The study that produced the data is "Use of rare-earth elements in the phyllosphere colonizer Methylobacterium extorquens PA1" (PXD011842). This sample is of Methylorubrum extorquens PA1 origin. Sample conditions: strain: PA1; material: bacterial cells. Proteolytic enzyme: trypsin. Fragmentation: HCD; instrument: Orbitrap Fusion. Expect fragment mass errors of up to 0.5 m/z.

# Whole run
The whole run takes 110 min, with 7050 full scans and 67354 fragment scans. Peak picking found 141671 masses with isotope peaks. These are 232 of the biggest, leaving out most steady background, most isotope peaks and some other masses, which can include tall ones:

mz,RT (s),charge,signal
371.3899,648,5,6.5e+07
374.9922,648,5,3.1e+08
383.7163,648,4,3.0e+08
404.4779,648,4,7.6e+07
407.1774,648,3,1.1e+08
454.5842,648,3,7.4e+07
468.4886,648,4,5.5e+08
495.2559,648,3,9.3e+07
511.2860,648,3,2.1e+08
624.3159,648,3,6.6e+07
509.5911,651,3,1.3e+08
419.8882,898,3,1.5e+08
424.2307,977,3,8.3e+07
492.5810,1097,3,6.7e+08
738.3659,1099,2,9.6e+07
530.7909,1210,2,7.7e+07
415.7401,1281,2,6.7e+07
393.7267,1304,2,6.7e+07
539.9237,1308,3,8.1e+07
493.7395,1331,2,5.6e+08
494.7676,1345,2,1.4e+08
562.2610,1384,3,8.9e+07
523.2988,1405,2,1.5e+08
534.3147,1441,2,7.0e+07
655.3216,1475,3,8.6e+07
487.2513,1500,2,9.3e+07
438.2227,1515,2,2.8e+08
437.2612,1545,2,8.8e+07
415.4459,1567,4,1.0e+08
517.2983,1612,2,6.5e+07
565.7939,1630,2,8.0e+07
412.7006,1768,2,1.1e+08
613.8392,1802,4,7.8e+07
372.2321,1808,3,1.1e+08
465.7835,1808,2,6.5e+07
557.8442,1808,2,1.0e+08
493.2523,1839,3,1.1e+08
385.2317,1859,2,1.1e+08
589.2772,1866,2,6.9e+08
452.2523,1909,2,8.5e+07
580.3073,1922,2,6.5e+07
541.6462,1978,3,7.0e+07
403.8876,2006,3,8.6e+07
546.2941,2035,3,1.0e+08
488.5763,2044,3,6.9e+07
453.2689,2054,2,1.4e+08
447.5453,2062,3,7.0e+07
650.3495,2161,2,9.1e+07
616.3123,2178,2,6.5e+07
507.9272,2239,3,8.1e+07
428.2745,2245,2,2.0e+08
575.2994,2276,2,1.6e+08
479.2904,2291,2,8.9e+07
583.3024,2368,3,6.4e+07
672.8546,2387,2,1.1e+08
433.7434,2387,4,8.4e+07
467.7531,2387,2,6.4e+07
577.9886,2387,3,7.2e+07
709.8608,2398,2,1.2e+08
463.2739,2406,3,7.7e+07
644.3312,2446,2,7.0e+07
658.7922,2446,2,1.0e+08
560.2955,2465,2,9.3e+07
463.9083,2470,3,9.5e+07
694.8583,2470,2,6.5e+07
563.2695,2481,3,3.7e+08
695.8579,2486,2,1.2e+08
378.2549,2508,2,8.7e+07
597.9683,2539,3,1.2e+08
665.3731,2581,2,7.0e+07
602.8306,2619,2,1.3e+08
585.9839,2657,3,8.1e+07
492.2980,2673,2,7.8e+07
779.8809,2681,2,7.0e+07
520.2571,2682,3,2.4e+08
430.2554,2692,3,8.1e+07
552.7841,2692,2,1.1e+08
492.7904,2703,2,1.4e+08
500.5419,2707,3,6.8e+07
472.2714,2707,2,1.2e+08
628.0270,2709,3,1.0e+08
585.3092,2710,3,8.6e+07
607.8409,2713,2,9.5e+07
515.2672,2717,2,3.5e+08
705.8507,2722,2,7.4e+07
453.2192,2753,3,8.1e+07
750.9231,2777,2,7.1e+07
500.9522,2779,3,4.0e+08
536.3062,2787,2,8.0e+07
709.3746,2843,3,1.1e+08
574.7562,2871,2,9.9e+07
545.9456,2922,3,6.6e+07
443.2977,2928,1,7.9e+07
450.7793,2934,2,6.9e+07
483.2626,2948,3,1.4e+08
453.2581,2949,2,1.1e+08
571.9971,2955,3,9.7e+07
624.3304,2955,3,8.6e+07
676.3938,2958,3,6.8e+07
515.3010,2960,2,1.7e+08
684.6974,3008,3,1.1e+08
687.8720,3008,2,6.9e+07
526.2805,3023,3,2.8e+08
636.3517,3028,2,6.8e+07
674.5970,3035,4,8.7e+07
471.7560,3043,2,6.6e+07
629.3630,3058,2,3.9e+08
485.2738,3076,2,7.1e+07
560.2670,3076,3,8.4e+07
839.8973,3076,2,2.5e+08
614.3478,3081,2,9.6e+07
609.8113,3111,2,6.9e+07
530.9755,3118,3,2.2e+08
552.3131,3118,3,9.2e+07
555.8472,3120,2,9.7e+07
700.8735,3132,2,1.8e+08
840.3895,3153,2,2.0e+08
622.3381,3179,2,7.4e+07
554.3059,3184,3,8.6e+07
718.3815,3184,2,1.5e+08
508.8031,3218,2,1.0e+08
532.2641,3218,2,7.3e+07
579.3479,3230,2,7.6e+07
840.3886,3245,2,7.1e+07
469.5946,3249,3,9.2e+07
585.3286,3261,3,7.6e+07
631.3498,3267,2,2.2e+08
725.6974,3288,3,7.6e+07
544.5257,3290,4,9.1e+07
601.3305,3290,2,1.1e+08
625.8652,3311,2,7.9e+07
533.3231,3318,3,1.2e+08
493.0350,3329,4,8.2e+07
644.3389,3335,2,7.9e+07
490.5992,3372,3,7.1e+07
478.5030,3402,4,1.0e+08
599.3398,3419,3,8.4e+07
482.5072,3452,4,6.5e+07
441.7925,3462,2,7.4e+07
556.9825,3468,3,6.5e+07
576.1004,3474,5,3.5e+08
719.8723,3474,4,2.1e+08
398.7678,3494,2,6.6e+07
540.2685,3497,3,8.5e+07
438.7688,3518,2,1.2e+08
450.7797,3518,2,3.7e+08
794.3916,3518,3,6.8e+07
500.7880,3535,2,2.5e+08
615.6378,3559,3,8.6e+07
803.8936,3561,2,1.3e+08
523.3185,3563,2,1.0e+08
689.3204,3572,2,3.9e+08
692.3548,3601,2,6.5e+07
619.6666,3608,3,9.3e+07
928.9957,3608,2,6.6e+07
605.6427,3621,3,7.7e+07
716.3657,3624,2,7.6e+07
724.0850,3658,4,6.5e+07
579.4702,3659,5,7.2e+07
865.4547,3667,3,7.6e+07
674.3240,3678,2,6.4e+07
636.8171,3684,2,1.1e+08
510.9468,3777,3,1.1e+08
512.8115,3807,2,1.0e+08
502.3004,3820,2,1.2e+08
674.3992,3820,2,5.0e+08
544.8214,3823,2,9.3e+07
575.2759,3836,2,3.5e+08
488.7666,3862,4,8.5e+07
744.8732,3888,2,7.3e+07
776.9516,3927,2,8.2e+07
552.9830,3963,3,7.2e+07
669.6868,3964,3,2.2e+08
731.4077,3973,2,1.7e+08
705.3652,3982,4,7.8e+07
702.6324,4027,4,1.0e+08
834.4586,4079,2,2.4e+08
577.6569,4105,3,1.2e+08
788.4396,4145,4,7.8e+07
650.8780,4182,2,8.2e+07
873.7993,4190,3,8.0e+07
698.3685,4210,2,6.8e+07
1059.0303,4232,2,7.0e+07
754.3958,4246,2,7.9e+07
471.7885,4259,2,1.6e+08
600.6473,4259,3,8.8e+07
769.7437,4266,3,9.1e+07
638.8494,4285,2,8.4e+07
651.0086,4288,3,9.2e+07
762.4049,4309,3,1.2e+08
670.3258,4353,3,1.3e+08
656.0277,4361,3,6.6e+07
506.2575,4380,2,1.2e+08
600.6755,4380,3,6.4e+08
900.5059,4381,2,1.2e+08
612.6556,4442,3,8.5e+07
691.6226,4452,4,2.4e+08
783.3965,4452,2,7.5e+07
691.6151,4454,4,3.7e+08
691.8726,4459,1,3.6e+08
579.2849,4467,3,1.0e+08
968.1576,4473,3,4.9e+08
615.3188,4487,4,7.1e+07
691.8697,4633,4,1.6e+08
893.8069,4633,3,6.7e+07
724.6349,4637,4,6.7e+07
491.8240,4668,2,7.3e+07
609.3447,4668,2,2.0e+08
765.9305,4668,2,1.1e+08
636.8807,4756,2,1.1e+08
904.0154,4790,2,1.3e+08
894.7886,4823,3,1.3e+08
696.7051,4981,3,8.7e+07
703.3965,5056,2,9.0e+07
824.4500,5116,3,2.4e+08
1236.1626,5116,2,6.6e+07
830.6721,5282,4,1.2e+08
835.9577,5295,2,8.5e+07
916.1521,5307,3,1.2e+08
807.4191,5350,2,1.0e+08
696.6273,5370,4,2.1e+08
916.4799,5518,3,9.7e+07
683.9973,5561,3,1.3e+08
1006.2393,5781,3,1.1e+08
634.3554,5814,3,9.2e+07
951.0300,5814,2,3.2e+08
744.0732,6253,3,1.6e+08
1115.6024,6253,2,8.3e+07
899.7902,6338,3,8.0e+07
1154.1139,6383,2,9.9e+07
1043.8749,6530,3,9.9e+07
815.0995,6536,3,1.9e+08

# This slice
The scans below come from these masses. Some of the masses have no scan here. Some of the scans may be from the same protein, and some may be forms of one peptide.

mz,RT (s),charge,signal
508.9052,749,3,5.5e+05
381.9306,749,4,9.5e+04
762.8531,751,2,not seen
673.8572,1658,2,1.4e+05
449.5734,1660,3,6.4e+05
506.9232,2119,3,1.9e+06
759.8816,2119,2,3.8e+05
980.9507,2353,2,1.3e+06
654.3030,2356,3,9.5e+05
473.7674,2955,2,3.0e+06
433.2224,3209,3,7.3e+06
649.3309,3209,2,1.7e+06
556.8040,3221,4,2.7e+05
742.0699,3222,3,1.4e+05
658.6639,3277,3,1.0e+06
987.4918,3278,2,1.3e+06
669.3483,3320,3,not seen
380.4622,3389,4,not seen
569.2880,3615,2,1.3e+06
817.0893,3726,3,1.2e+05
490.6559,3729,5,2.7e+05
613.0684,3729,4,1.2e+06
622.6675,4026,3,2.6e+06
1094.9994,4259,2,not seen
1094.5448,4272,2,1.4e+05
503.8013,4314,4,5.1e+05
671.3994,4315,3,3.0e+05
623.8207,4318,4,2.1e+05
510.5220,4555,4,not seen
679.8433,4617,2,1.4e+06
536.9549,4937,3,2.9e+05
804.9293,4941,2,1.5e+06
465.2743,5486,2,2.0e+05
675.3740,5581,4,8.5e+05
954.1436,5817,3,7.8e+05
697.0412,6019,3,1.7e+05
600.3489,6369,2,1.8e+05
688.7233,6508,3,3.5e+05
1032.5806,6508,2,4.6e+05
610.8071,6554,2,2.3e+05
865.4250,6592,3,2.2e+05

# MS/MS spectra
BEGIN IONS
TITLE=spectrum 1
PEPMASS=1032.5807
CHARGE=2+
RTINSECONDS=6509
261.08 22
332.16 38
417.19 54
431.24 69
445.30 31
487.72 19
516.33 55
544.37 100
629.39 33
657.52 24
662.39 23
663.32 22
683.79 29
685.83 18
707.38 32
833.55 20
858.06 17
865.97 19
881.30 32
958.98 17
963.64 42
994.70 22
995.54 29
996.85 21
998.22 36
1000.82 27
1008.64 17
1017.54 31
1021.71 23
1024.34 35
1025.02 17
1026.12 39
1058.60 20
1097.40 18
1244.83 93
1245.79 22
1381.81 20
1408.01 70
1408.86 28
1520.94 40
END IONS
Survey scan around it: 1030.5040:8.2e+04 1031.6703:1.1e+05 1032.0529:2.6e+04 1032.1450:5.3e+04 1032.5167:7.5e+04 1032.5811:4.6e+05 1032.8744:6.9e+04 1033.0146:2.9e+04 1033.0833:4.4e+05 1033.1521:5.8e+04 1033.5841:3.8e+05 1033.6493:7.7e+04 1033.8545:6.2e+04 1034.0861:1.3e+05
Likeliest peptide: LPYAVIYPIAFISEQIAR (90%)
Source protein: Putative dihydroflavonol-4-reductase (Dihydrokaempferol 4-reductase) (TK0001_4085, A0A2N9ATM1, Methylorubrum extorquens)
Matched peaks: 445.30: b4, 544.37: b5, 657.52: b6, 963.64: y8, 1244.83: y11, 1245.79: y11 isotope, 1408.01: y12, 1408.86: y12 isotope, 1520.94: y13

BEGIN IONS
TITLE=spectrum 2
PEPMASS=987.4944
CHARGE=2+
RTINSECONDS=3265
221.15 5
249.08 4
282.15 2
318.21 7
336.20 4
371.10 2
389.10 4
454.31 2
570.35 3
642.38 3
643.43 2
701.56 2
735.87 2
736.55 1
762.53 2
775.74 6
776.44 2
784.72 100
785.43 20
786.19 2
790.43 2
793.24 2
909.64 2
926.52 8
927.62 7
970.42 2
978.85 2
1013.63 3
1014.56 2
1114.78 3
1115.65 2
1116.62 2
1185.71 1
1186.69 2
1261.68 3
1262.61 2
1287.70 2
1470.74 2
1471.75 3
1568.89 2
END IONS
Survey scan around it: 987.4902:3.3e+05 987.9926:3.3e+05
Likeliest peptide: TFSAPPSTATSPGAMGPIQR (99%)
Source protein: TIM44-like domain-containing protein (KEC54_12730, A0AAX3WLQ0, Methylorubrum extorquens)
Matched peaks: 221.15: a2, 249.08: b2, 318.21: b3-H2O, 336.20: b3, 389.10: b4-H2O, 570.35: y5, 735.87: y15^2, 784.72: y16^2, 926.52: y9, 1013.63: y10, 1014.56: y10 isotope, 1114.78: y11, 1115.65: y11 isotope

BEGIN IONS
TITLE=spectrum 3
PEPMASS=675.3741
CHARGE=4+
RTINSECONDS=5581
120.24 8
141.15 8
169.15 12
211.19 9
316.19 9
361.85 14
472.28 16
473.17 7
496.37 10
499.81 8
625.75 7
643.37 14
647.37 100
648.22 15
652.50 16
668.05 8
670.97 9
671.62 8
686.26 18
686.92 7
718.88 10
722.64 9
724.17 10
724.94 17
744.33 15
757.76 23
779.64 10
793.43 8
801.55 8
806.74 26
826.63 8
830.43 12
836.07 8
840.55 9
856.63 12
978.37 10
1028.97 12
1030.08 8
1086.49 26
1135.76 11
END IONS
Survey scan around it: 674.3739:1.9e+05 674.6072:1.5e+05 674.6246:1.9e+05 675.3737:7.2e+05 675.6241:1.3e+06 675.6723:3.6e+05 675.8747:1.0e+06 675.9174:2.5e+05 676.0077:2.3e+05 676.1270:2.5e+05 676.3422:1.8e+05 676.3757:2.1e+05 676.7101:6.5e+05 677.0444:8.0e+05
Likeliest peptide: IPAFVDTGLNLAHVDDVAAGHLLALR (99%)
Source protein: Putative dihydroflavonol-4-reductase (Dihydrokaempferol 4-reductase) (TK0001_4085, A0A2N9ATM1, Methylorubrum extorquens)
Matched peaks: 120.24: immonium F, 211.19: b2, 361.85: y6^2, 472.28: y4, 496.37: y14^3, 625.75: y12^2, 643.37: b6, 652.50: y19^3, 670.97: p-H2O^4, 686.26: y20^3, 722.64: y6, 724.94: b14^2, 744.33: y14^2 or b7, 757.76: y22^3, 779.64: y7 or y15^2, 801.55: b8, 806.74: y23^3, 830.43: y24^3, 836.07: y16^2, 978.37: y19^2, 1028.97: y20^2, 1086.49: y21^2, 1135.76: y11 or y22^2

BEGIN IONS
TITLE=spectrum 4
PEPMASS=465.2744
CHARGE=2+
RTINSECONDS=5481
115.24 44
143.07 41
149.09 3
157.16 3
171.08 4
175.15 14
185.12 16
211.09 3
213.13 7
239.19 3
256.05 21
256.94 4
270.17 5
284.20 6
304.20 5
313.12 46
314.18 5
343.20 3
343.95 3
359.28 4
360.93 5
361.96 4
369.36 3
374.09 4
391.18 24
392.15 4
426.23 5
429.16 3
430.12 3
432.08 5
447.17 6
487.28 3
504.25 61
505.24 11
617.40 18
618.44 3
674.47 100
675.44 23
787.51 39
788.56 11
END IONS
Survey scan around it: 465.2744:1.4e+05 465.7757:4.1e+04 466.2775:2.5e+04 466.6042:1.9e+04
Likeliest peptide: IAAGELTVR (20%); alternatively IAAGLETVR (15%)
Two adjacent residues could be the other way round.
Source protein: Deubiquitinase (BK022_07850, A0A1S1P8Z6, Methylorubrum extorquens), if the peptide is right
Matched peaks, taking the likeliest candidate: 175.15: y1, 185.12: b2, 256.05: b3, 313.12: b4, 617.40: y5, 618.44: y5 isotope, 674.47: y6, 675.44: y6 isotope

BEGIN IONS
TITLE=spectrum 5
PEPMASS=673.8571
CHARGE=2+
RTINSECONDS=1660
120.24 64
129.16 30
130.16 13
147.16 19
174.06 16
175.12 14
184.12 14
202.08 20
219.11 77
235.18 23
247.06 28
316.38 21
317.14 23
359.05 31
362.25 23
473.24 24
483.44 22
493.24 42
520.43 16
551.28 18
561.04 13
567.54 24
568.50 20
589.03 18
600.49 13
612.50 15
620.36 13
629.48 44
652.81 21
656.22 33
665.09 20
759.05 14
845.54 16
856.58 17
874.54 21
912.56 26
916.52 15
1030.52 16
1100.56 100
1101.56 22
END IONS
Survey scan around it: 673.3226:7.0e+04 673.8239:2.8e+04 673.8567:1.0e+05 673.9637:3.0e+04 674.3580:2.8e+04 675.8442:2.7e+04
Likeliest peptide: FVDENIRPASAK (99%)
Source protein: Radical SAM core domain-containing protein (TK0001_1463, A0A2N9AL29, Methylorubrum extorquens)
Matched peaks: 129.16: y1-H2O, 147.16: y1, 219.11: a2, 247.06: b2, 362.25: b3, 473.24: y5 or b4-H2O, 493.24: y9^2, 600.49: y11^2, 629.48: y6, 665.09: p-H2O^2, 856.58: y8, 874.54: b7, 1100.56: y10, 1101.56: y10 isotope

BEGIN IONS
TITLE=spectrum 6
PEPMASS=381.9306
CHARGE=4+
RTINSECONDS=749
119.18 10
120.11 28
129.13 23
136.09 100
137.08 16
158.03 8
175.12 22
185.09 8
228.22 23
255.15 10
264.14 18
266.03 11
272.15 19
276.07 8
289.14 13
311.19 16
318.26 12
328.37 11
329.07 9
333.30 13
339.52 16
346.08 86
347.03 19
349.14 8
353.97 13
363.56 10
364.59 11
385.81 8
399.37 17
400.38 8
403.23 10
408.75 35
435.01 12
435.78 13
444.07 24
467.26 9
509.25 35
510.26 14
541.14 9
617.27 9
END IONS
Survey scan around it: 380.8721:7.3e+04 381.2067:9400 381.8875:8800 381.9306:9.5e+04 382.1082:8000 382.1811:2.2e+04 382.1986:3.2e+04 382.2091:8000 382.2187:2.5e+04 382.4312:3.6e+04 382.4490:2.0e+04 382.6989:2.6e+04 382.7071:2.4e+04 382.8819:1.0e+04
Likeliest peptide: FKHQC[Carbamidomethyl]DVTYGNR (99%)
Source protein: Radical SAM core domain-containing protein (TK0001_1463, A0A2N9AL29, Methylorubrum extorquens)
Matched peaks: 120.11: immonium F, 136.09: immonium Y, 158.03: y1-NH3, 175.12: y1, 272.15: y2-NH3, 276.07: b2, 289.14: y2, 346.08: y3, 408.75: b6^2, 509.25: y4, 510.26: y4 isotope, 541.14: b4

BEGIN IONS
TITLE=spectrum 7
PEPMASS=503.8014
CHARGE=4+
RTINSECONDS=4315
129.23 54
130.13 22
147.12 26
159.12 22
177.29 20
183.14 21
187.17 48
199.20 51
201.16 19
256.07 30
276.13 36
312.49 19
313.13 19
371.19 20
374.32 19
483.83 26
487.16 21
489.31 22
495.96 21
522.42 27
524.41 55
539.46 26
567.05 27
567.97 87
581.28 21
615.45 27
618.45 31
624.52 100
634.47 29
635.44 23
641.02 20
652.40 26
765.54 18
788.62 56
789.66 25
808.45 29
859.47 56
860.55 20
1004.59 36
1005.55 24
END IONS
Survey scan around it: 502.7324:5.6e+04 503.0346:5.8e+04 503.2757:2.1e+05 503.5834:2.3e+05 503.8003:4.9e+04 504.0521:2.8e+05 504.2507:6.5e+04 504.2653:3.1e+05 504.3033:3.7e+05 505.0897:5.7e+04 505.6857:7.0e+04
Likeliest peptide: VKTPILILSGMAGIEDKVK (98%)
Source protein: Cell cycle response regulator CtrA (ctrA, A0A2N9AXC6, Methylorubrum extorquens)
Matched peaks: 147.12: y1, 374.32: y3, 489.31: y4, 495.96: y9^2, 522.42: b5-NH3, 524.41: y10^2, 539.46: b5, 567.97: y11^2, 615.45: y12-H2O^2, 618.45: y5, 624.52: y12^2, 634.47: b6-H2O, 652.40: b6, 765.54: b7, 788.62: y7, 789.66: y7 isotope, 859.47: y8, 860.55: y8 isotope

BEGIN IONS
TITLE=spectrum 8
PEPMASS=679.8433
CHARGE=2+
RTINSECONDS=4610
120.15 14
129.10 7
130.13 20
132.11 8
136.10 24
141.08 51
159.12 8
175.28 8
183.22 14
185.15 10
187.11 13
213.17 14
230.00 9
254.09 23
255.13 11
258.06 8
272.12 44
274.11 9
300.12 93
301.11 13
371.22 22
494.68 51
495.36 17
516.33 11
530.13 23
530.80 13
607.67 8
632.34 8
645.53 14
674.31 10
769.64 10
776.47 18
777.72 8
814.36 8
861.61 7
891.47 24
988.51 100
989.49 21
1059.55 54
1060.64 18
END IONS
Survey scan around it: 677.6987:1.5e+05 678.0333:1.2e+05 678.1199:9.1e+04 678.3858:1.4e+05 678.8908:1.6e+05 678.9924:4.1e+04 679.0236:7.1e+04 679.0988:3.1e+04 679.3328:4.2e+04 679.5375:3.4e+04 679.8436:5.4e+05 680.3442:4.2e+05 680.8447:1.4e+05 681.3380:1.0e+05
Likeliest peptide: LWAPDMEEIVR (99%)
Source protein: Putative dihydroflavonol-4-reductase (Dihydrokaempferol 4-reductase) (TK0001_4085, A0A2N9ATM1, Methylorubrum extorquens)
Matched peaks: 159.12: immonium W, 175.28: y1, 272.12: a2, 274.11: y2, 300.12: b2, 371.22: b3, 494.68: y8^2, 516.33: y4, 645.53: y5, 776.47: y6, 891.47: y7, 988.51: y8, 989.49: y8 isotope, 1059.55: y9, 1060.64: y9 isotope

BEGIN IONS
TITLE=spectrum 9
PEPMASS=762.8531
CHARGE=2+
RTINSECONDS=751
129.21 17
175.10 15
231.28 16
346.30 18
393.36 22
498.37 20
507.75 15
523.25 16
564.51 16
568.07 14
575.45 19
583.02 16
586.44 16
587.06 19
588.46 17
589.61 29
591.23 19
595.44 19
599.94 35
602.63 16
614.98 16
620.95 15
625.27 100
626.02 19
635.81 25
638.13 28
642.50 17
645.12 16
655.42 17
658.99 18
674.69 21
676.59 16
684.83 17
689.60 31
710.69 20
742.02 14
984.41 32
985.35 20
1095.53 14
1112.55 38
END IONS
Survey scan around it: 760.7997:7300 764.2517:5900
Likeliest peptide: FKHQC[Carbamidomethyl]DVTYGNR (99%)
Source protein: Radical SAM core domain-containing protein (TK0001_1463, A0A2N9AL29, Methylorubrum extorquens)
Matched peaks: 175.10: y1, 346.30: y3, 523.25: b4-H2O, 625.27: y10^2, 689.60: y11^2, 984.41: y8, 985.35: y8 isotope, 1095.53: y9-NH3, 1112.55: y9

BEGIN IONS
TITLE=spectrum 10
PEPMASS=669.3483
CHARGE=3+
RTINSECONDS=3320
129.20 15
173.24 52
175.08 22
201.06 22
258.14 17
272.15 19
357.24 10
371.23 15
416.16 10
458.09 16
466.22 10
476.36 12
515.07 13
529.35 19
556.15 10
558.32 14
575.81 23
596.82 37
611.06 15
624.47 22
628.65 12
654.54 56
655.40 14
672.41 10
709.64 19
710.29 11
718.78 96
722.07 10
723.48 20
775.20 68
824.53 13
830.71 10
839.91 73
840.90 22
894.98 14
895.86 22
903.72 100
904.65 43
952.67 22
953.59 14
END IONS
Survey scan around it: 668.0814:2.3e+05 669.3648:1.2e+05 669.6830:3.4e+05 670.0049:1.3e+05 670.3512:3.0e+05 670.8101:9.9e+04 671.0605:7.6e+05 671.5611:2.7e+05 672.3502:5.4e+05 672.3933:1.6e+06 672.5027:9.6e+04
Likeliest peptide: SLQEIQSAYGREDVAALR (99%)
Source protein: TIM44-like domain-containing protein (KEC54_12730, A0AAX3WLQ0, Methylorubrum extorquens)
Matched peaks: 173.24: a2, 175.08: y1, 201.06: b2, 458.09: b4, 529.35: y5, 611.06: y11^2, 654.54: y12^2, 718.78: y13^2, 775.20: y14^2, 824.53: b15^2, 839.91: y15^2, 903.72: y16^2

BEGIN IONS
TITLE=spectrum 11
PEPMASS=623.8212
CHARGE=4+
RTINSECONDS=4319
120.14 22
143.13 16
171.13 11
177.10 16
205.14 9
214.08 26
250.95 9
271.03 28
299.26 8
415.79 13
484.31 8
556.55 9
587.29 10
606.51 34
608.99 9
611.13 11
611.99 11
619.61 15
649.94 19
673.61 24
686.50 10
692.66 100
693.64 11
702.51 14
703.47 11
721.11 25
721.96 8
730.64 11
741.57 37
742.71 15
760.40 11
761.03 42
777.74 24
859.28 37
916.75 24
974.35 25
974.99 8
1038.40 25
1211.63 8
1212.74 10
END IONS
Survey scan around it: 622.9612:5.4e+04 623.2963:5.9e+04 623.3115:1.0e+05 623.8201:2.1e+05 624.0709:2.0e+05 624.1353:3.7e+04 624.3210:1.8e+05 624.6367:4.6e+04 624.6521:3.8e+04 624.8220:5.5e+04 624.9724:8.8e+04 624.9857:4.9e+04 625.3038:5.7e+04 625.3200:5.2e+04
Likeliest peptide: [Carbamyl]-GLGFGADDYLTKPFHKDELVAR (70%)
Source protein: Cell cycle response regulator CtrA (ctrA, A0A2N9AXC6, Methylorubrum extorquens), if the peptide is right
Matched peaks: 120.14: immonium F, 214.08: b2, 271.03: b3, 415.79: y7^2, 484.31: y8^2, 587.29: y5, 606.51: y10^2, 619.61: p-H2O^4, 649.94: y16^3, 692.66: y18^3, 702.51: y6, 721.11: y12^2, 741.57: y19^3, 760.40: y20^3, 777.74: y13^2, 859.28: y14^2, 916.75: y15^2, 974.35: y16^2, 1038.40: y18^2, 1211.63: y10

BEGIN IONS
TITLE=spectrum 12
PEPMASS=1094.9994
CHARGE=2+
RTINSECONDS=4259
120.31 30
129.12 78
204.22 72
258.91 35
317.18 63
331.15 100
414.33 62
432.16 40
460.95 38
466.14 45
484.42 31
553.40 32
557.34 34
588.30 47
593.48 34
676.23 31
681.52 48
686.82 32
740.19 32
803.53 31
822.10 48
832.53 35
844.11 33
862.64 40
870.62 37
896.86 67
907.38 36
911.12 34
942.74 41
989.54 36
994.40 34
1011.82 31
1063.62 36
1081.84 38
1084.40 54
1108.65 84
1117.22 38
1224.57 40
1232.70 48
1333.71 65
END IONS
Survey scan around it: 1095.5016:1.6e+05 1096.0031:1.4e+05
Likeliest peptide: SENFNTYTTDLGEEGVDLGK (90%)
Source protein: Cell cycle response regulator CtrA (ctrA, A0A2N9AXC6, Methylorubrum extorquens)
Matched peaks: 120.31: immonium F, 129.12: y1-H2O, 204.22: y2, 317.18: y3, 331.15: b3, 432.16: y4, 588.30: y6, 676.23: b6-NH3, 1232.70: y12, 1333.71: y13

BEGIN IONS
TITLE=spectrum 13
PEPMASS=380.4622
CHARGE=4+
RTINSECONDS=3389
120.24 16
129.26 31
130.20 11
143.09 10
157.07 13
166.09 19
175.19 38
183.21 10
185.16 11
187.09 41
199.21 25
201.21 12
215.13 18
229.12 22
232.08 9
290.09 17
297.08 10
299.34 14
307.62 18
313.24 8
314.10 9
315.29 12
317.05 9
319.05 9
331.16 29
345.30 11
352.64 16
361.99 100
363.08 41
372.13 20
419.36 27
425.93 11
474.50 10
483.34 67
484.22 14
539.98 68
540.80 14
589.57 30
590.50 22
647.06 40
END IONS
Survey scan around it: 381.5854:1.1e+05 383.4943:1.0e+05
Likeliest peptide: LLDVIKDEFDRR (99%)
Source protein: MarR family transcriptional regulator (BK022_19590, A0A1S1P124, Methylorubrum extorquens)
Matched peaks: 120.24: immonium F, 175.19: y1, 199.21: a2, 313.24: y2-H2O, 314.10: y2-NH3 or a3, 331.16: y2, 361.99: y5^2, 419.36: y6^2, 483.34: y7^2, 539.98: y8^2, 589.57: y9^2, 647.06: y10^2

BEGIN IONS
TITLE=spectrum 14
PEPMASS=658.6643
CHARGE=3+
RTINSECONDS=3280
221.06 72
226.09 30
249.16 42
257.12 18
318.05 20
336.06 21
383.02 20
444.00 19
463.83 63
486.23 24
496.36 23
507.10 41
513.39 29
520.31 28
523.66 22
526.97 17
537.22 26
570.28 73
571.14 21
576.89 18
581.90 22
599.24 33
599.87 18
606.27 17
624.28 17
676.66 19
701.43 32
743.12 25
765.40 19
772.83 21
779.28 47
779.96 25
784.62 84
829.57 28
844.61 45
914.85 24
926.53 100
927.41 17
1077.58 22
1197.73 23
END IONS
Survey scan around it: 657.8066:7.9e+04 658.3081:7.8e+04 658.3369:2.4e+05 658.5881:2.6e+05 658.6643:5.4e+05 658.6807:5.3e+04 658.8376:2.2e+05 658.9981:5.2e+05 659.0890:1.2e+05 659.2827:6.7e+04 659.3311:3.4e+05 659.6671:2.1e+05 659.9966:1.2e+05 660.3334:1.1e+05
Same neutral mass as scan 2, at another charge and at about the same time. Shared peaks include scan 2's b2, b3, y5, y9 and y16^2.
Likeliest peptide: TFSAPPSTATSPGAMGPIQR (99%)
Source protein: TIM44-like domain-containing protein (KEC54_12730, A0AAX3WLQ0, Methylorubrum extorquens)
Matched peaks: 221.06: a2, 249.16: b2, 257.12: y4^2, 336.06: b3, 463.83: y9^2, 486.23: b5-H2O, 496.36: y4-NH3, 507.10: y10^2, 513.39: y4, 570.28: y5, 571.14: y5 isotope, 701.43: y6, 779.96: b17^2, 784.62: y16^2, 829.57: y8, 926.53: y9, 927.41: y9 isotope

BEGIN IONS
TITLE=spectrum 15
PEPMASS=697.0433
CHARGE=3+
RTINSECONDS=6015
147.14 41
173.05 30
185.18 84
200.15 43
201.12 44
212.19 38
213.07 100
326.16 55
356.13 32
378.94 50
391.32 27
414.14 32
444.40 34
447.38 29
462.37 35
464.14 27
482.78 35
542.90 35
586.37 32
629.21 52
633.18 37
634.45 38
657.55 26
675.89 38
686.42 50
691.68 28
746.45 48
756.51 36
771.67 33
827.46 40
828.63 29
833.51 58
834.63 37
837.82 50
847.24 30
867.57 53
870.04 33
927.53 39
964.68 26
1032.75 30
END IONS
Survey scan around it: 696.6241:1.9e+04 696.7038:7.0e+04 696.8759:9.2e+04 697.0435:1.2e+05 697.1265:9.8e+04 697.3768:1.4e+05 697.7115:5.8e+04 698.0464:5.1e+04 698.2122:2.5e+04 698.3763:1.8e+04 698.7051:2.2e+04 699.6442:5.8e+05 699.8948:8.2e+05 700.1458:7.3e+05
Likeliest peptide: VLLIEDDSATAQSIELMLK (90%)
Source protein: Cell cycle response regulator CtrA (ctrA, A0A2N9AXC6, Methylorubrum extorquens)
Matched peaks: 147.14: y1, 185.18: a2, 213.07: b2, 326.16: b3, 391.32: y3, 629.21: b12^2, 633.18: y5, 746.45: y6, 833.51: y7, 834.63: y7 isotope

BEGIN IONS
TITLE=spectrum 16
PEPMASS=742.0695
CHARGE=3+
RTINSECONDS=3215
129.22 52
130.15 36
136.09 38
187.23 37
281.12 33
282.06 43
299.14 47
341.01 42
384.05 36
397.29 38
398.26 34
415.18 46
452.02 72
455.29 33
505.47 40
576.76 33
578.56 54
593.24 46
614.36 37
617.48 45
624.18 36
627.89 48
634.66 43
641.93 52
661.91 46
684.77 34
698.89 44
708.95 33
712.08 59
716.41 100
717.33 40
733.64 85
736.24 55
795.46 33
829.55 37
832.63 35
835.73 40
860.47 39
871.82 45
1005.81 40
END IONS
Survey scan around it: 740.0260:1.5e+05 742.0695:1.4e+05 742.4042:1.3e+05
Likeliest peptide: SKGHAQSVITTGDLIVNLDQK (90%)
Source protein: Cell cycle response regulator CtrA (ctrA, A0A2N9AXC6, Methylorubrum extorquens)
Matched peaks: 505.47: b10^2, 617.48: y5, 641.93: b13^2, 716.41: y6, 717.33: y6 isotope, 736.24: p-H2O^3, 795.46: b8, 829.55: y7

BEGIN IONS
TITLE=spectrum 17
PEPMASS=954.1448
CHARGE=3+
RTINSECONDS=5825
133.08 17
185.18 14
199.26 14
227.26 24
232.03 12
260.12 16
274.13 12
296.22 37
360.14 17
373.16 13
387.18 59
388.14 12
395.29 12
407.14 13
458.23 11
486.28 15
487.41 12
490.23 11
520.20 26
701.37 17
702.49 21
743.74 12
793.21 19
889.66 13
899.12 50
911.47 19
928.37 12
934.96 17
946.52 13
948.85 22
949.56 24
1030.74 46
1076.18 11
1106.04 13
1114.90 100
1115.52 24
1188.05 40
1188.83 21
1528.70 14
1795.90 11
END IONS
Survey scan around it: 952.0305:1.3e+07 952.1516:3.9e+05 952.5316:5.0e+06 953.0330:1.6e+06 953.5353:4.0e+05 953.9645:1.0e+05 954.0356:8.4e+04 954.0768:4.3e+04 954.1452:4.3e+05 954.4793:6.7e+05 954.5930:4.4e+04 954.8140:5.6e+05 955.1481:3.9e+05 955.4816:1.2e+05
Likeliest peptide: ILC[Carbamidomethyl]VFPAYTPSFGTFSHAYPLMGGVK (90%)
Source protein: Radical SAM core domain-containing protein (TK0001_1463, A0A2N9AL29, Methylorubrum extorquens)
Matched peaks: 199.26: a2, 227.26: b2, 360.14: y4, 387.18: b3, 388.14: b3 isotope, 458.23: a4, 486.28: b4, 701.37: y7, 889.66: y17-H2O^2, 946.52: b8-H2O, 948.85: y18^2, 1030.74: y19^2, 1106.04: y21-NH3^2 or y21-H2O^2, 1114.90: y21^2, 1188.05: y22^2, 1795.90: y17

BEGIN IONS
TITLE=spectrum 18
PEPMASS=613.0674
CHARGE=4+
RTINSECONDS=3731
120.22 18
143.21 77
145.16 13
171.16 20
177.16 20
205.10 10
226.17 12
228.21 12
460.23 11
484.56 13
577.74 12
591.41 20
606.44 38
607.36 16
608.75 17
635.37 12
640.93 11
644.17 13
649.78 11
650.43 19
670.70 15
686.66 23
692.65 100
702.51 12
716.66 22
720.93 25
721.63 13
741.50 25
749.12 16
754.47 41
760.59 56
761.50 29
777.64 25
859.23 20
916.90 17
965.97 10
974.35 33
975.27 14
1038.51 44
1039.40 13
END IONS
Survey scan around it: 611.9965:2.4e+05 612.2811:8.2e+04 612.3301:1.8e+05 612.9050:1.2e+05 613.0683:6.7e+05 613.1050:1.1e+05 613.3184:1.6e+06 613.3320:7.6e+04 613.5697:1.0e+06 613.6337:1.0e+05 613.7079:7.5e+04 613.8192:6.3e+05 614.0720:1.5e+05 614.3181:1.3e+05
Likeliest peptide: GLGFGADDYLTKPFHKDELVAR (99%)
Source protein: Cell cycle response regulator CtrA (ctrA, A0A2N9AXC6, Methylorubrum extorquens)
Matched peaks: 120.22: immonium F, 143.21: a2, 171.16: b2, 228.21: b3, 484.56: y8^2, 606.44: y10^2, 608.75: p-H2O^4, 649.78: y16^3, 670.70: y11^2, 692.65: y18^3, 702.51: y6, 720.93: y12^2, 760.59: y20^3, 777.64: y13^2, 859.23: y14^2, 916.90: y15^2, 974.35: y16^2, 1038.51: y18^2

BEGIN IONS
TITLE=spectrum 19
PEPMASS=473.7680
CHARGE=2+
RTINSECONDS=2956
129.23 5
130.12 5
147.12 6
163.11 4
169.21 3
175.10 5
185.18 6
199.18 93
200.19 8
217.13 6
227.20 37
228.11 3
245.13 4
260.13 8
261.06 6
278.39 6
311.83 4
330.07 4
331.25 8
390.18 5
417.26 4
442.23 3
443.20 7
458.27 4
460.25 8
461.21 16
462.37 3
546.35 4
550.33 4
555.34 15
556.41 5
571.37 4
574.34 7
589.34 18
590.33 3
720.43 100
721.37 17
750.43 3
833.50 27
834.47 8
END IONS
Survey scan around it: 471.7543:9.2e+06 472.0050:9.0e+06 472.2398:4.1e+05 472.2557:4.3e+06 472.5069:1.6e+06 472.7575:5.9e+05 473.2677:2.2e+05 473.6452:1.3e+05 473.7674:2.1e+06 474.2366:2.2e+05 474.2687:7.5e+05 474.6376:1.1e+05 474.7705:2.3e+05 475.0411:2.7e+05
Likeliest peptide: ILMEEALK (99%)
Source protein: Putative dihydroflavonol-4-reductase (Dihydrokaempferol 4-reductase) (TK0001_4085, A0A2N9ATM1, Methylorubrum extorquens)
Matched peaks: 147.12: y1, 199.18: a2, 227.20: b2, 260.13: y2, 331.25: y3, 417.26: y7^2, 442.23: y4-H2O, 443.20: y4-NH3, 460.25: y4, 571.37: y5-H2O, 589.34: y5, 590.33: y5 isotope, 720.43: y6, 721.37: y6 isotope, 833.50: y7, 834.47: y7 isotope

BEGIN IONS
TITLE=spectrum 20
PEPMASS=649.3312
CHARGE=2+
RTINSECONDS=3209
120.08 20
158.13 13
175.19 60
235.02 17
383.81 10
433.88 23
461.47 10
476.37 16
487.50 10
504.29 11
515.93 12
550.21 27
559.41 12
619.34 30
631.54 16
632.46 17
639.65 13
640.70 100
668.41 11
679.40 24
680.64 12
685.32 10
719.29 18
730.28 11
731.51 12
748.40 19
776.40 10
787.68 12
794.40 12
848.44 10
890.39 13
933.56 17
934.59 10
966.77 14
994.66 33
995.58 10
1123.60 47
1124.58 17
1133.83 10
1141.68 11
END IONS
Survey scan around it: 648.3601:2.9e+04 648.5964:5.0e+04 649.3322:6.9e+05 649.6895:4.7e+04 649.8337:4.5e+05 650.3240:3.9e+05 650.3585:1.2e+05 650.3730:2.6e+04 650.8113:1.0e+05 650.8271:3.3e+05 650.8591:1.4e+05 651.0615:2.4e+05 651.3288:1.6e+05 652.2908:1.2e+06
Likeliest peptide: FSLRDEVFER (99%)
Source protein: TIM44-like domain-containing protein (KEC54_12730, A0AAX3WLQ0, Methylorubrum extorquens)
Matched peaks: 158.13: y1-NH3, 175.19: y1, 235.02: b2, 476.37: a4, 504.29: b4, 550.21: y4, 619.34: b5, 640.70: p-H2O^2, 679.40: y5, 748.40: b6, 776.40: y6-H2O, 794.40: y6, 933.56: y7-NH3, 934.59: y7-NH3 isotope, 994.66: b8, 995.58: b8 isotope, 1123.60: b9, 1124.58: b9 isotope

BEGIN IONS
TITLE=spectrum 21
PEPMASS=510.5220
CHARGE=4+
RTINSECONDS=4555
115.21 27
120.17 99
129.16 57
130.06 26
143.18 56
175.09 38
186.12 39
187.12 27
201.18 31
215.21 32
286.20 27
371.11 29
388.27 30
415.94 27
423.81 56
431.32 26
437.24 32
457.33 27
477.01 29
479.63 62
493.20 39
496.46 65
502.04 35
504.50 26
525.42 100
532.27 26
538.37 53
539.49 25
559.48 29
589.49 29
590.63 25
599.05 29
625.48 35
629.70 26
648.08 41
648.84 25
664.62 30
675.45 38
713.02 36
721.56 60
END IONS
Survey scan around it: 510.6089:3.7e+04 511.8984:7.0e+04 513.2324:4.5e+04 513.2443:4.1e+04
Likeliest peptide: GQIEAVFNMGFVAHHLIR (99%)
Source protein: Radical SAM core domain-containing protein (TK0001_1463, A0A2N9AL29, Methylorubrum extorquens)
Matched peaks: 120.17: immonium F, 175.09: y1, 186.12: b2, 525.42: y9^2, 538.37: y4, 539.49: y4 isotope, 648.08: y11^2, 675.45: y5, 721.56: y12^2

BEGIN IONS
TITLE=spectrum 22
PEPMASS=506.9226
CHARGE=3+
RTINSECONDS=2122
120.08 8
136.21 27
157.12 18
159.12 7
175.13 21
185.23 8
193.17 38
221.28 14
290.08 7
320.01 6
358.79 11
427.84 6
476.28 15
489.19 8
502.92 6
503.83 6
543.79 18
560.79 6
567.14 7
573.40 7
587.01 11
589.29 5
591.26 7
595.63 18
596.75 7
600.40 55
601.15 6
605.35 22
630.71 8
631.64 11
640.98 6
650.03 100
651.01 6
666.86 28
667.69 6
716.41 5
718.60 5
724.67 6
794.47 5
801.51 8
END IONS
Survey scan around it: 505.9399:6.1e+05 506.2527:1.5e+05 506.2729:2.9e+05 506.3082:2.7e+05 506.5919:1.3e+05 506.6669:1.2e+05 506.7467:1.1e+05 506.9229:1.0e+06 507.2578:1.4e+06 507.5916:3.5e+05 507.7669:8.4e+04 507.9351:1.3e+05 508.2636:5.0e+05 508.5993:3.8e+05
Likeliest peptide: GYVLREPVEGEDR (99%)
Source protein: Cell cycle response regulator CtrA (ctrA, A0A2N9AXC6, Methylorubrum extorquens)
Matched peaks: 136.21: immonium Y, 157.12: y1-H2O, 175.13: y1, 193.17: a2, 221.28: b2, 290.08: y2, 476.28: y4, 543.79: y9^2, 589.29: b5, 600.40: y10^2, 605.35: y5, 640.98: y11-H2O^2, 650.03: y11^2, 718.60: b6, 801.51: y7

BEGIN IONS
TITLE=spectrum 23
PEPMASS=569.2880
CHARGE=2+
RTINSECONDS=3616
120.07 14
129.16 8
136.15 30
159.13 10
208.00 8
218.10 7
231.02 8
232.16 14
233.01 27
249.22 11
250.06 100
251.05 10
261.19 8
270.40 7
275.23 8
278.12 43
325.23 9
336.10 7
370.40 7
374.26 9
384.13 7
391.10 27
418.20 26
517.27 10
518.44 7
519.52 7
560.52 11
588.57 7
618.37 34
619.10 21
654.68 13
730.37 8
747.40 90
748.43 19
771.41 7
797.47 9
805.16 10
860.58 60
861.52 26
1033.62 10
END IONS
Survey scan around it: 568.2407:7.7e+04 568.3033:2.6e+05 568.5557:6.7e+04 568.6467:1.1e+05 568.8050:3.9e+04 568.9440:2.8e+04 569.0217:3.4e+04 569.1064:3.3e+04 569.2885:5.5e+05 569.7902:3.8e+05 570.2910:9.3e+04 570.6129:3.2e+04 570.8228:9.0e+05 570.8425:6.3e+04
Likeliest peptide: NYIETVWGR (99%)
Source protein: Cell cycle response regulator CtrA (ctrA, A0A2N9AXC6, Methylorubrum extorquens)
Matched peaks: 136.15: immonium Y, 159.13: immonium W, 232.16: y2, 250.06: a2, 261.19: b2-NH3, 278.12: b2, 374.26: b3-NH3 or y6^2, 391.10: b3, 418.20: y3, 517.27: y4, 560.52: p-H2O^2, 618.37: y5, 730.37: y6-NH3, 747.40: y6, 748.43: y6 isotope, 860.58: y7, 861.52: y7 isotope

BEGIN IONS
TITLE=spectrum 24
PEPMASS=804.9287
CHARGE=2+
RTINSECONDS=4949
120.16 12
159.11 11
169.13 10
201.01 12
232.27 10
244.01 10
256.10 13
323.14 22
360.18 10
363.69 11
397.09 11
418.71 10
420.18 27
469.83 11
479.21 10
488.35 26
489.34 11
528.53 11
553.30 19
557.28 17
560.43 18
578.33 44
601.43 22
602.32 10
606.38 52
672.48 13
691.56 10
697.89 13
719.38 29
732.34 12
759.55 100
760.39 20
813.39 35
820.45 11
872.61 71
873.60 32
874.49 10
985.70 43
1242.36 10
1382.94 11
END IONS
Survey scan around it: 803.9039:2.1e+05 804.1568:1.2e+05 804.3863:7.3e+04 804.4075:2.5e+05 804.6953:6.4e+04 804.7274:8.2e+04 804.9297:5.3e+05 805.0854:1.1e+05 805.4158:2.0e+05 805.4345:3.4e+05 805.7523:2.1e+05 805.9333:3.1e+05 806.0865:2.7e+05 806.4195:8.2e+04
Likeliest peptide: EPGGPWLLSAIQQGR (99%)
Source protein: TIM44-like domain-containing protein (KEC54_12730, A0AAX3WLQ0, Methylorubrum extorquens)
Matched peaks: 159.11: immonium W, 232.27: y2, 256.10: a3, 323.14: b4-H2O, 360.18: y3, 420.18: b5-H2O, 488.35: y4, 489.34: y4 isotope, 601.43: y5, 602.32: y5 isotope, 606.38: b6-H2O, 672.48: y6, 719.38: b7-H2O, 759.55: y7, 760.39: y7 isotope, 872.61: y8, 873.60: y8 isotope, 985.70: y9, 1382.94: y13

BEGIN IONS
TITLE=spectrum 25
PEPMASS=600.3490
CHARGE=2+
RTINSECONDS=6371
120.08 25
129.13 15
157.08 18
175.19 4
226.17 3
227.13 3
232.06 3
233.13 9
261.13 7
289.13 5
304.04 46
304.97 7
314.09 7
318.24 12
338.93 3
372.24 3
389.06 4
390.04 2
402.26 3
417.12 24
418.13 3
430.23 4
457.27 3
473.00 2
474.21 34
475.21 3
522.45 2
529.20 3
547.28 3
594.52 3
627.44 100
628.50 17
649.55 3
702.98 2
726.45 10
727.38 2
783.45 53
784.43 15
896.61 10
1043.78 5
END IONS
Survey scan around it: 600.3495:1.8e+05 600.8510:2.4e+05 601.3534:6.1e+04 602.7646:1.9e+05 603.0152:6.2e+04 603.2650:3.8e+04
Likeliest peptide: unknown

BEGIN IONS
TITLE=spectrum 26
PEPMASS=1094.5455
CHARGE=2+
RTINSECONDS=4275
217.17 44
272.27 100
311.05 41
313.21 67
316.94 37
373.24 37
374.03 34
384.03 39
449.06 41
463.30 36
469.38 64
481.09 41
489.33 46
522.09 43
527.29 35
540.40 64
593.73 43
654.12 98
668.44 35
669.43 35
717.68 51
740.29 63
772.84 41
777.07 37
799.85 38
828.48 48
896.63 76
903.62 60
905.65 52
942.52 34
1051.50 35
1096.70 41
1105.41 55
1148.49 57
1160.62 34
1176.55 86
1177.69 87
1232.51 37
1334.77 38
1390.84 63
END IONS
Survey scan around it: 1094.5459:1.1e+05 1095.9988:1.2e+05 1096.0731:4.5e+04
Likeliest peptide: TGSGALAQLNVAYNC[Carbamidomethyl]PDALPR (90%)
Source protein: Gfo/Idh/MocA family oxidoreductase (KEC54_15105, A0AAX3WBA4, Methylorubrum extorquens)
Matched peaks: 272.27: y2, 540.40: b7-H2O, 668.44: y6, 669.43: b8-NH3, 828.48: y7, 942.52: y8, 1105.41: y9, 1176.55: y10

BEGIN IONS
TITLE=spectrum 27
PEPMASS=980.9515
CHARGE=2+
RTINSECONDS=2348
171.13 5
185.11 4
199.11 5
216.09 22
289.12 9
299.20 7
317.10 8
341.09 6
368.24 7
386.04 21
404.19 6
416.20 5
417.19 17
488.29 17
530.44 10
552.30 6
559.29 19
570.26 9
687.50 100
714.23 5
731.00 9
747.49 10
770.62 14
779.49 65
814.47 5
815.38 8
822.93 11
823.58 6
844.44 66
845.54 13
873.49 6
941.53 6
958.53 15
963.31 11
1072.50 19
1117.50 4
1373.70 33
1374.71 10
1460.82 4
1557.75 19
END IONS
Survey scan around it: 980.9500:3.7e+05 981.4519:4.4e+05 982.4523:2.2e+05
Likeliest peptide: SQTSPSPGFNNPGMAAQNR (99%)
Source protein: TIM44-like domain-containing protein (KEC54_12730, A0AAX3WLQ0, Methylorubrum extorquens)
Matched peaks: 199.11: b2-NH3, 216.09: b2, 289.12: a3 or y2, 299.20: b3-H2O, 317.10: b3, 386.04: b4-H2O, 404.19: b4, 417.19: y3, 488.29: y4, 559.29: y5, 570.26: b6-H2O, 687.50: y13^2, 714.23: a8, 731.00: y14^2, 747.49: y7, 770.62: y15-H2O^2, 779.49: y15^2, 822.93: y16^2, 844.44: y8, 845.54: y8 isotope, 873.49: y17^2, 941.53: y9-NH3, 958.53: y9, 1072.50: y10, 1117.50: b11, 1373.70: y13, 1374.71: y13 isotope, 1460.82: y14, 1557.75: y15

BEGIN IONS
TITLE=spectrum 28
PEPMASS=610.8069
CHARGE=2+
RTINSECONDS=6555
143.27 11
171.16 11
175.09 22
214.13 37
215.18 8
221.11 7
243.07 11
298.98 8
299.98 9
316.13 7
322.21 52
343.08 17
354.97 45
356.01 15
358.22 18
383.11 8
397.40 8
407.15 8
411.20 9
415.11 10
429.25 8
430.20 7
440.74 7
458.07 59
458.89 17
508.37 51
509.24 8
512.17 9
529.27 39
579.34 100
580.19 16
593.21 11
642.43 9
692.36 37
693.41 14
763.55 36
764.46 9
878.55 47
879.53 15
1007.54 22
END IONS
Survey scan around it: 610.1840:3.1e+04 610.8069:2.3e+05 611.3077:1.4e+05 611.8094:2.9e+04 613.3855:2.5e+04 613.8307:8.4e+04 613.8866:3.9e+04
Likeliest peptide: [Carbamyl]-GLEDAIAWFR (90%)
Source protein: Putative dihydroflavonol-4-reductase (Dihydrokaempferol 4-reductase) (TK0001_4085, A0A2N9ATM1, Methylorubrum extorquens)
Matched peaks: 175.09: y1, 214.13: b2, 322.21: y2, 343.08: b3, 458.07: b4, 458.89: b4 isotope, 508.37: y3, 509.24: y3 isotope, 529.27: b5, 579.34: y4, 580.19: y4 isotope, 642.43: b6, 692.36: y5, 693.41: y5 isotope, 763.55: y6, 764.46: y6 isotope, 878.55: y7, 879.53: y7 isotope, 1007.54: y8

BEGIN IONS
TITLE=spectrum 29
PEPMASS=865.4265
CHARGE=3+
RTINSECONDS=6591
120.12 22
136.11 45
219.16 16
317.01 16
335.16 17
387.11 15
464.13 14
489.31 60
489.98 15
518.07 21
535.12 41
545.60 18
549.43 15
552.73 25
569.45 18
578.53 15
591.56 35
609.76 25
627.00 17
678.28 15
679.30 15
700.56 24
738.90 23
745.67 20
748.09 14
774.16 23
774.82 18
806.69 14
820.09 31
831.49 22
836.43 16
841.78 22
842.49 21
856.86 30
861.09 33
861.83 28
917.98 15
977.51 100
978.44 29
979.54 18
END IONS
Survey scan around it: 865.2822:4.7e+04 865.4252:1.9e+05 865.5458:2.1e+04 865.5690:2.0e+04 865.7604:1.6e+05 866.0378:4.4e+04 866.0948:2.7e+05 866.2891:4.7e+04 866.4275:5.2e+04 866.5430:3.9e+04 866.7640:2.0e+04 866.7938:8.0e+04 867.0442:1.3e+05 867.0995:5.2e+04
Likeliest peptide: AFMPPQGLLLIAAYMPETWEC[Carbamidomethyl]R (90%)
Source protein: Radical SAM core domain-containing protein (TK0001_1463, A0A2N9AL29, Methylorubrum extorquens)
Matched peaks: 120.12: immonium F, 136.11: immonium Y, 219.16: b2, 335.16: y2, 464.13: y3, 489.31: y7^2, 591.56: b11^2, 627.00: b12^2, 820.09: y13^2, 842.49: b8, 977.51: y7, 978.44: y7 isotope

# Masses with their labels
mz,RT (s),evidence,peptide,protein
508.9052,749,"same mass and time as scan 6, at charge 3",FKHQC[Carbamidomethyl]DVTYGNR,Radical SAM core domain-containing protein (A0A2N9AL29)
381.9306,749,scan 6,FKHQC[Carbamidomethyl]DVTYGNR,Radical SAM core domain-containing protein (A0A2N9AL29)
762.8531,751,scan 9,FKHQC[Carbamidomethyl]DVTYGNR,Radical SAM core domain-containing protein (A0A2N9AL29)
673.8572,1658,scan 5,FVDENIRPASAK,Radical SAM core domain-containing protein (A0A2N9AL29)
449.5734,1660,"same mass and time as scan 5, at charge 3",FVDENIRPASAK,Radical SAM core domain-containing protein (A0A2N9AL29)
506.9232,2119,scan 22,GYVLREPVEGEDR,ctrA
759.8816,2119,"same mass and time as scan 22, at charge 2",GYVLREPVEGEDR,ctrA
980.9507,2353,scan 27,SQTSPSPGFNNPGMAAQNR,TIM44-like domain-containing protein (A0AAX3WLQ0)
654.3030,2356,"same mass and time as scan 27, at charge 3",SQTSPSPGFNNPGMAAQNR,TIM44-like domain-containing protein (A0AAX3WLQ0)
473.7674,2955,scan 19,ILMEEALK,Putative dihydroflavonol-4-reductase (Dihydrokaempferol 4-reductase) (A0A2N9ATM1)
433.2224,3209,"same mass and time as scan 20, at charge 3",FSLRDEVFER,TIM44-like domain-containing protein (A0AAX3WLQ0)
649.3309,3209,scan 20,FSLRDEVFER,TIM44-like domain-containing protein (A0AAX3WLQ0)
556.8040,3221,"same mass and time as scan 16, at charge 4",SKGHAQSVITTGDLIVNLDQK,ctrA
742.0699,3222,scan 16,SKGHAQSVITTGDLIVNLDQK,ctrA
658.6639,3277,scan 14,TFSAPPSTATSPGAMGPIQR,TIM44-like domain-containing protein (A0AAX3WLQ0)
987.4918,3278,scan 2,TFSAPPSTATSPGAMGPIQR,TIM44-like domain-containing protein (A0AAX3WLQ0)
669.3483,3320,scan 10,SLQEIQSAYGREDVAALR,TIM44-like domain-containing protein (A0AAX3WLQ0)
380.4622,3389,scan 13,LLDVIKDEFDRR,MarR family transcriptional regulator (A0A1S1P124)
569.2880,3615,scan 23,NYIETVWGR,ctrA
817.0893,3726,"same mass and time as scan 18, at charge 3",GLGFGADDYLTKPFHKDELVAR,ctrA
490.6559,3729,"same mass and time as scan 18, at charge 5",GLGFGADDYLTKPFHKDELVAR,ctrA
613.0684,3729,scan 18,GLGFGADDYLTKPFHKDELVAR,ctrA
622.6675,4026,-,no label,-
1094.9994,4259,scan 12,SENFNTYTTDLGEEGVDLGK,ctrA
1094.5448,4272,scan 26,TGSGALAQLNVAYNC[Carbamidomethyl]PDALPR,Gfo/Idh/MocA family oxidoreductase (A0AAX3WBA4)
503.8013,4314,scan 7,VKTPILILSGMAGIEDKVK,ctrA
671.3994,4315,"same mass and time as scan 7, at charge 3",VKTPILILSGMAGIEDKVK,ctrA
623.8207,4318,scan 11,[Carbamyl]-GLGFGADDYLTKPFHKDELVAR (uncertain),"ctrA, if the peptide is right"
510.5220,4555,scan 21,GQIEAVFNMGFVAHHLIR,Radical SAM core domain-containing protein (A0A2N9AL29)
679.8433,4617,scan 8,LWAPDMEEIVR,Putative dihydroflavonol-4-reductase (Dihydrokaempferol 4-reductase) (A0A2N9ATM1)
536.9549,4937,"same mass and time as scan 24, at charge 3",EPGGPWLLSAIQQGR,TIM44-like domain-containing protein (A0AAX3WLQ0)
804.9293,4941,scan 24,EPGGPWLLSAIQQGR,TIM44-like domain-containing protein (A0AAX3WLQ0)
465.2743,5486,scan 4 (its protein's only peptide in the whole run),IAAGELTVR (only a guess),"Deubiquitinase (A0A1S1P8Z6), if the peptide is right (rests on one peptide)"
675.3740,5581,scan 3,IPAFVDTGLNLAHVDDVAAGHLLALR,Putative dihydroflavonol-4-reductase (Dihydrokaempferol 4-reductase) (A0A2N9ATM1)
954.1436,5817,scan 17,ILC[Carbamidomethyl]VFPAYTPSFGTFSHAYPLMGGVK,Radical SAM core domain-containing protein (A0A2N9AL29)
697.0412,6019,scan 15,VLLIEDDSATAQSIELMLK,ctrA
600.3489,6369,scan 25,no label,-
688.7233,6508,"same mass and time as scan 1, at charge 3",LPYAVIYPIAFISEQIAR,Putative dihydroflavonol-4-reductase (Dihydrokaempferol 4-reductase) (A0A2N9ATM1)
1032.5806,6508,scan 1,LPYAVIYPIAFISEQIAR,Putative dihydroflavonol-4-reductase (Dihydrokaempferol 4-reductase) (A0A2N9ATM1)
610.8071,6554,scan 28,[Carbamyl]-GLEDAIAWFR,Putative dihydroflavonol-4-reductase (Dihydrokaempferol 4-reductase) (A0A2N9ATM1)
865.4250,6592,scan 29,AFMPPQGLLLIAAYMPETWEC[Carbamidomethyl]R,Radical SAM core domain-containing protein (A0A2N9AL29)

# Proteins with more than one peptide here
- Scans 1, 3, 8, 19 and 28: 5 peptides of Putative dihydroflavonol-4-reductase (Dihydrokaempferol 4-reductase) (TK0001_4085, A0A2N9ATM1, Methylorubrum extorquens). These scans cover residues 95-105, 113-120, 212-237, 274-291 and 332-341 of its 347 residues.
- Scans 2, 10, 14, 20, 24 and 27: 5 peptides of TIM44-like domain-containing protein (KEC54_12730, A0AAX3WLQ0, Methylorubrum extorquens). These scans cover residues 45-83, 202-219, 274-283 and 305-319 of its 319 residues.
- Scans 5, 6, 9, 17, 21 and 29: 5 peptides of Radical SAM core domain-containing protein (TK0001_1463, A0A2N9AL29, Methylorubrum extorquens). These scans cover residues 13-72, 425-436 and 485-502 of its 547 residues.
- Scans 7, 12, 15, 16, 18, 22 and 23: 7 peptides of Cell cycle response regulator CtrA (ctrA, A0A2N9AXC6, Methylorubrum extorquens). These scans cover residues 7-45, 75-115, 123-143 and 213-234 of its 237 residues. Scan 11 may belong here too.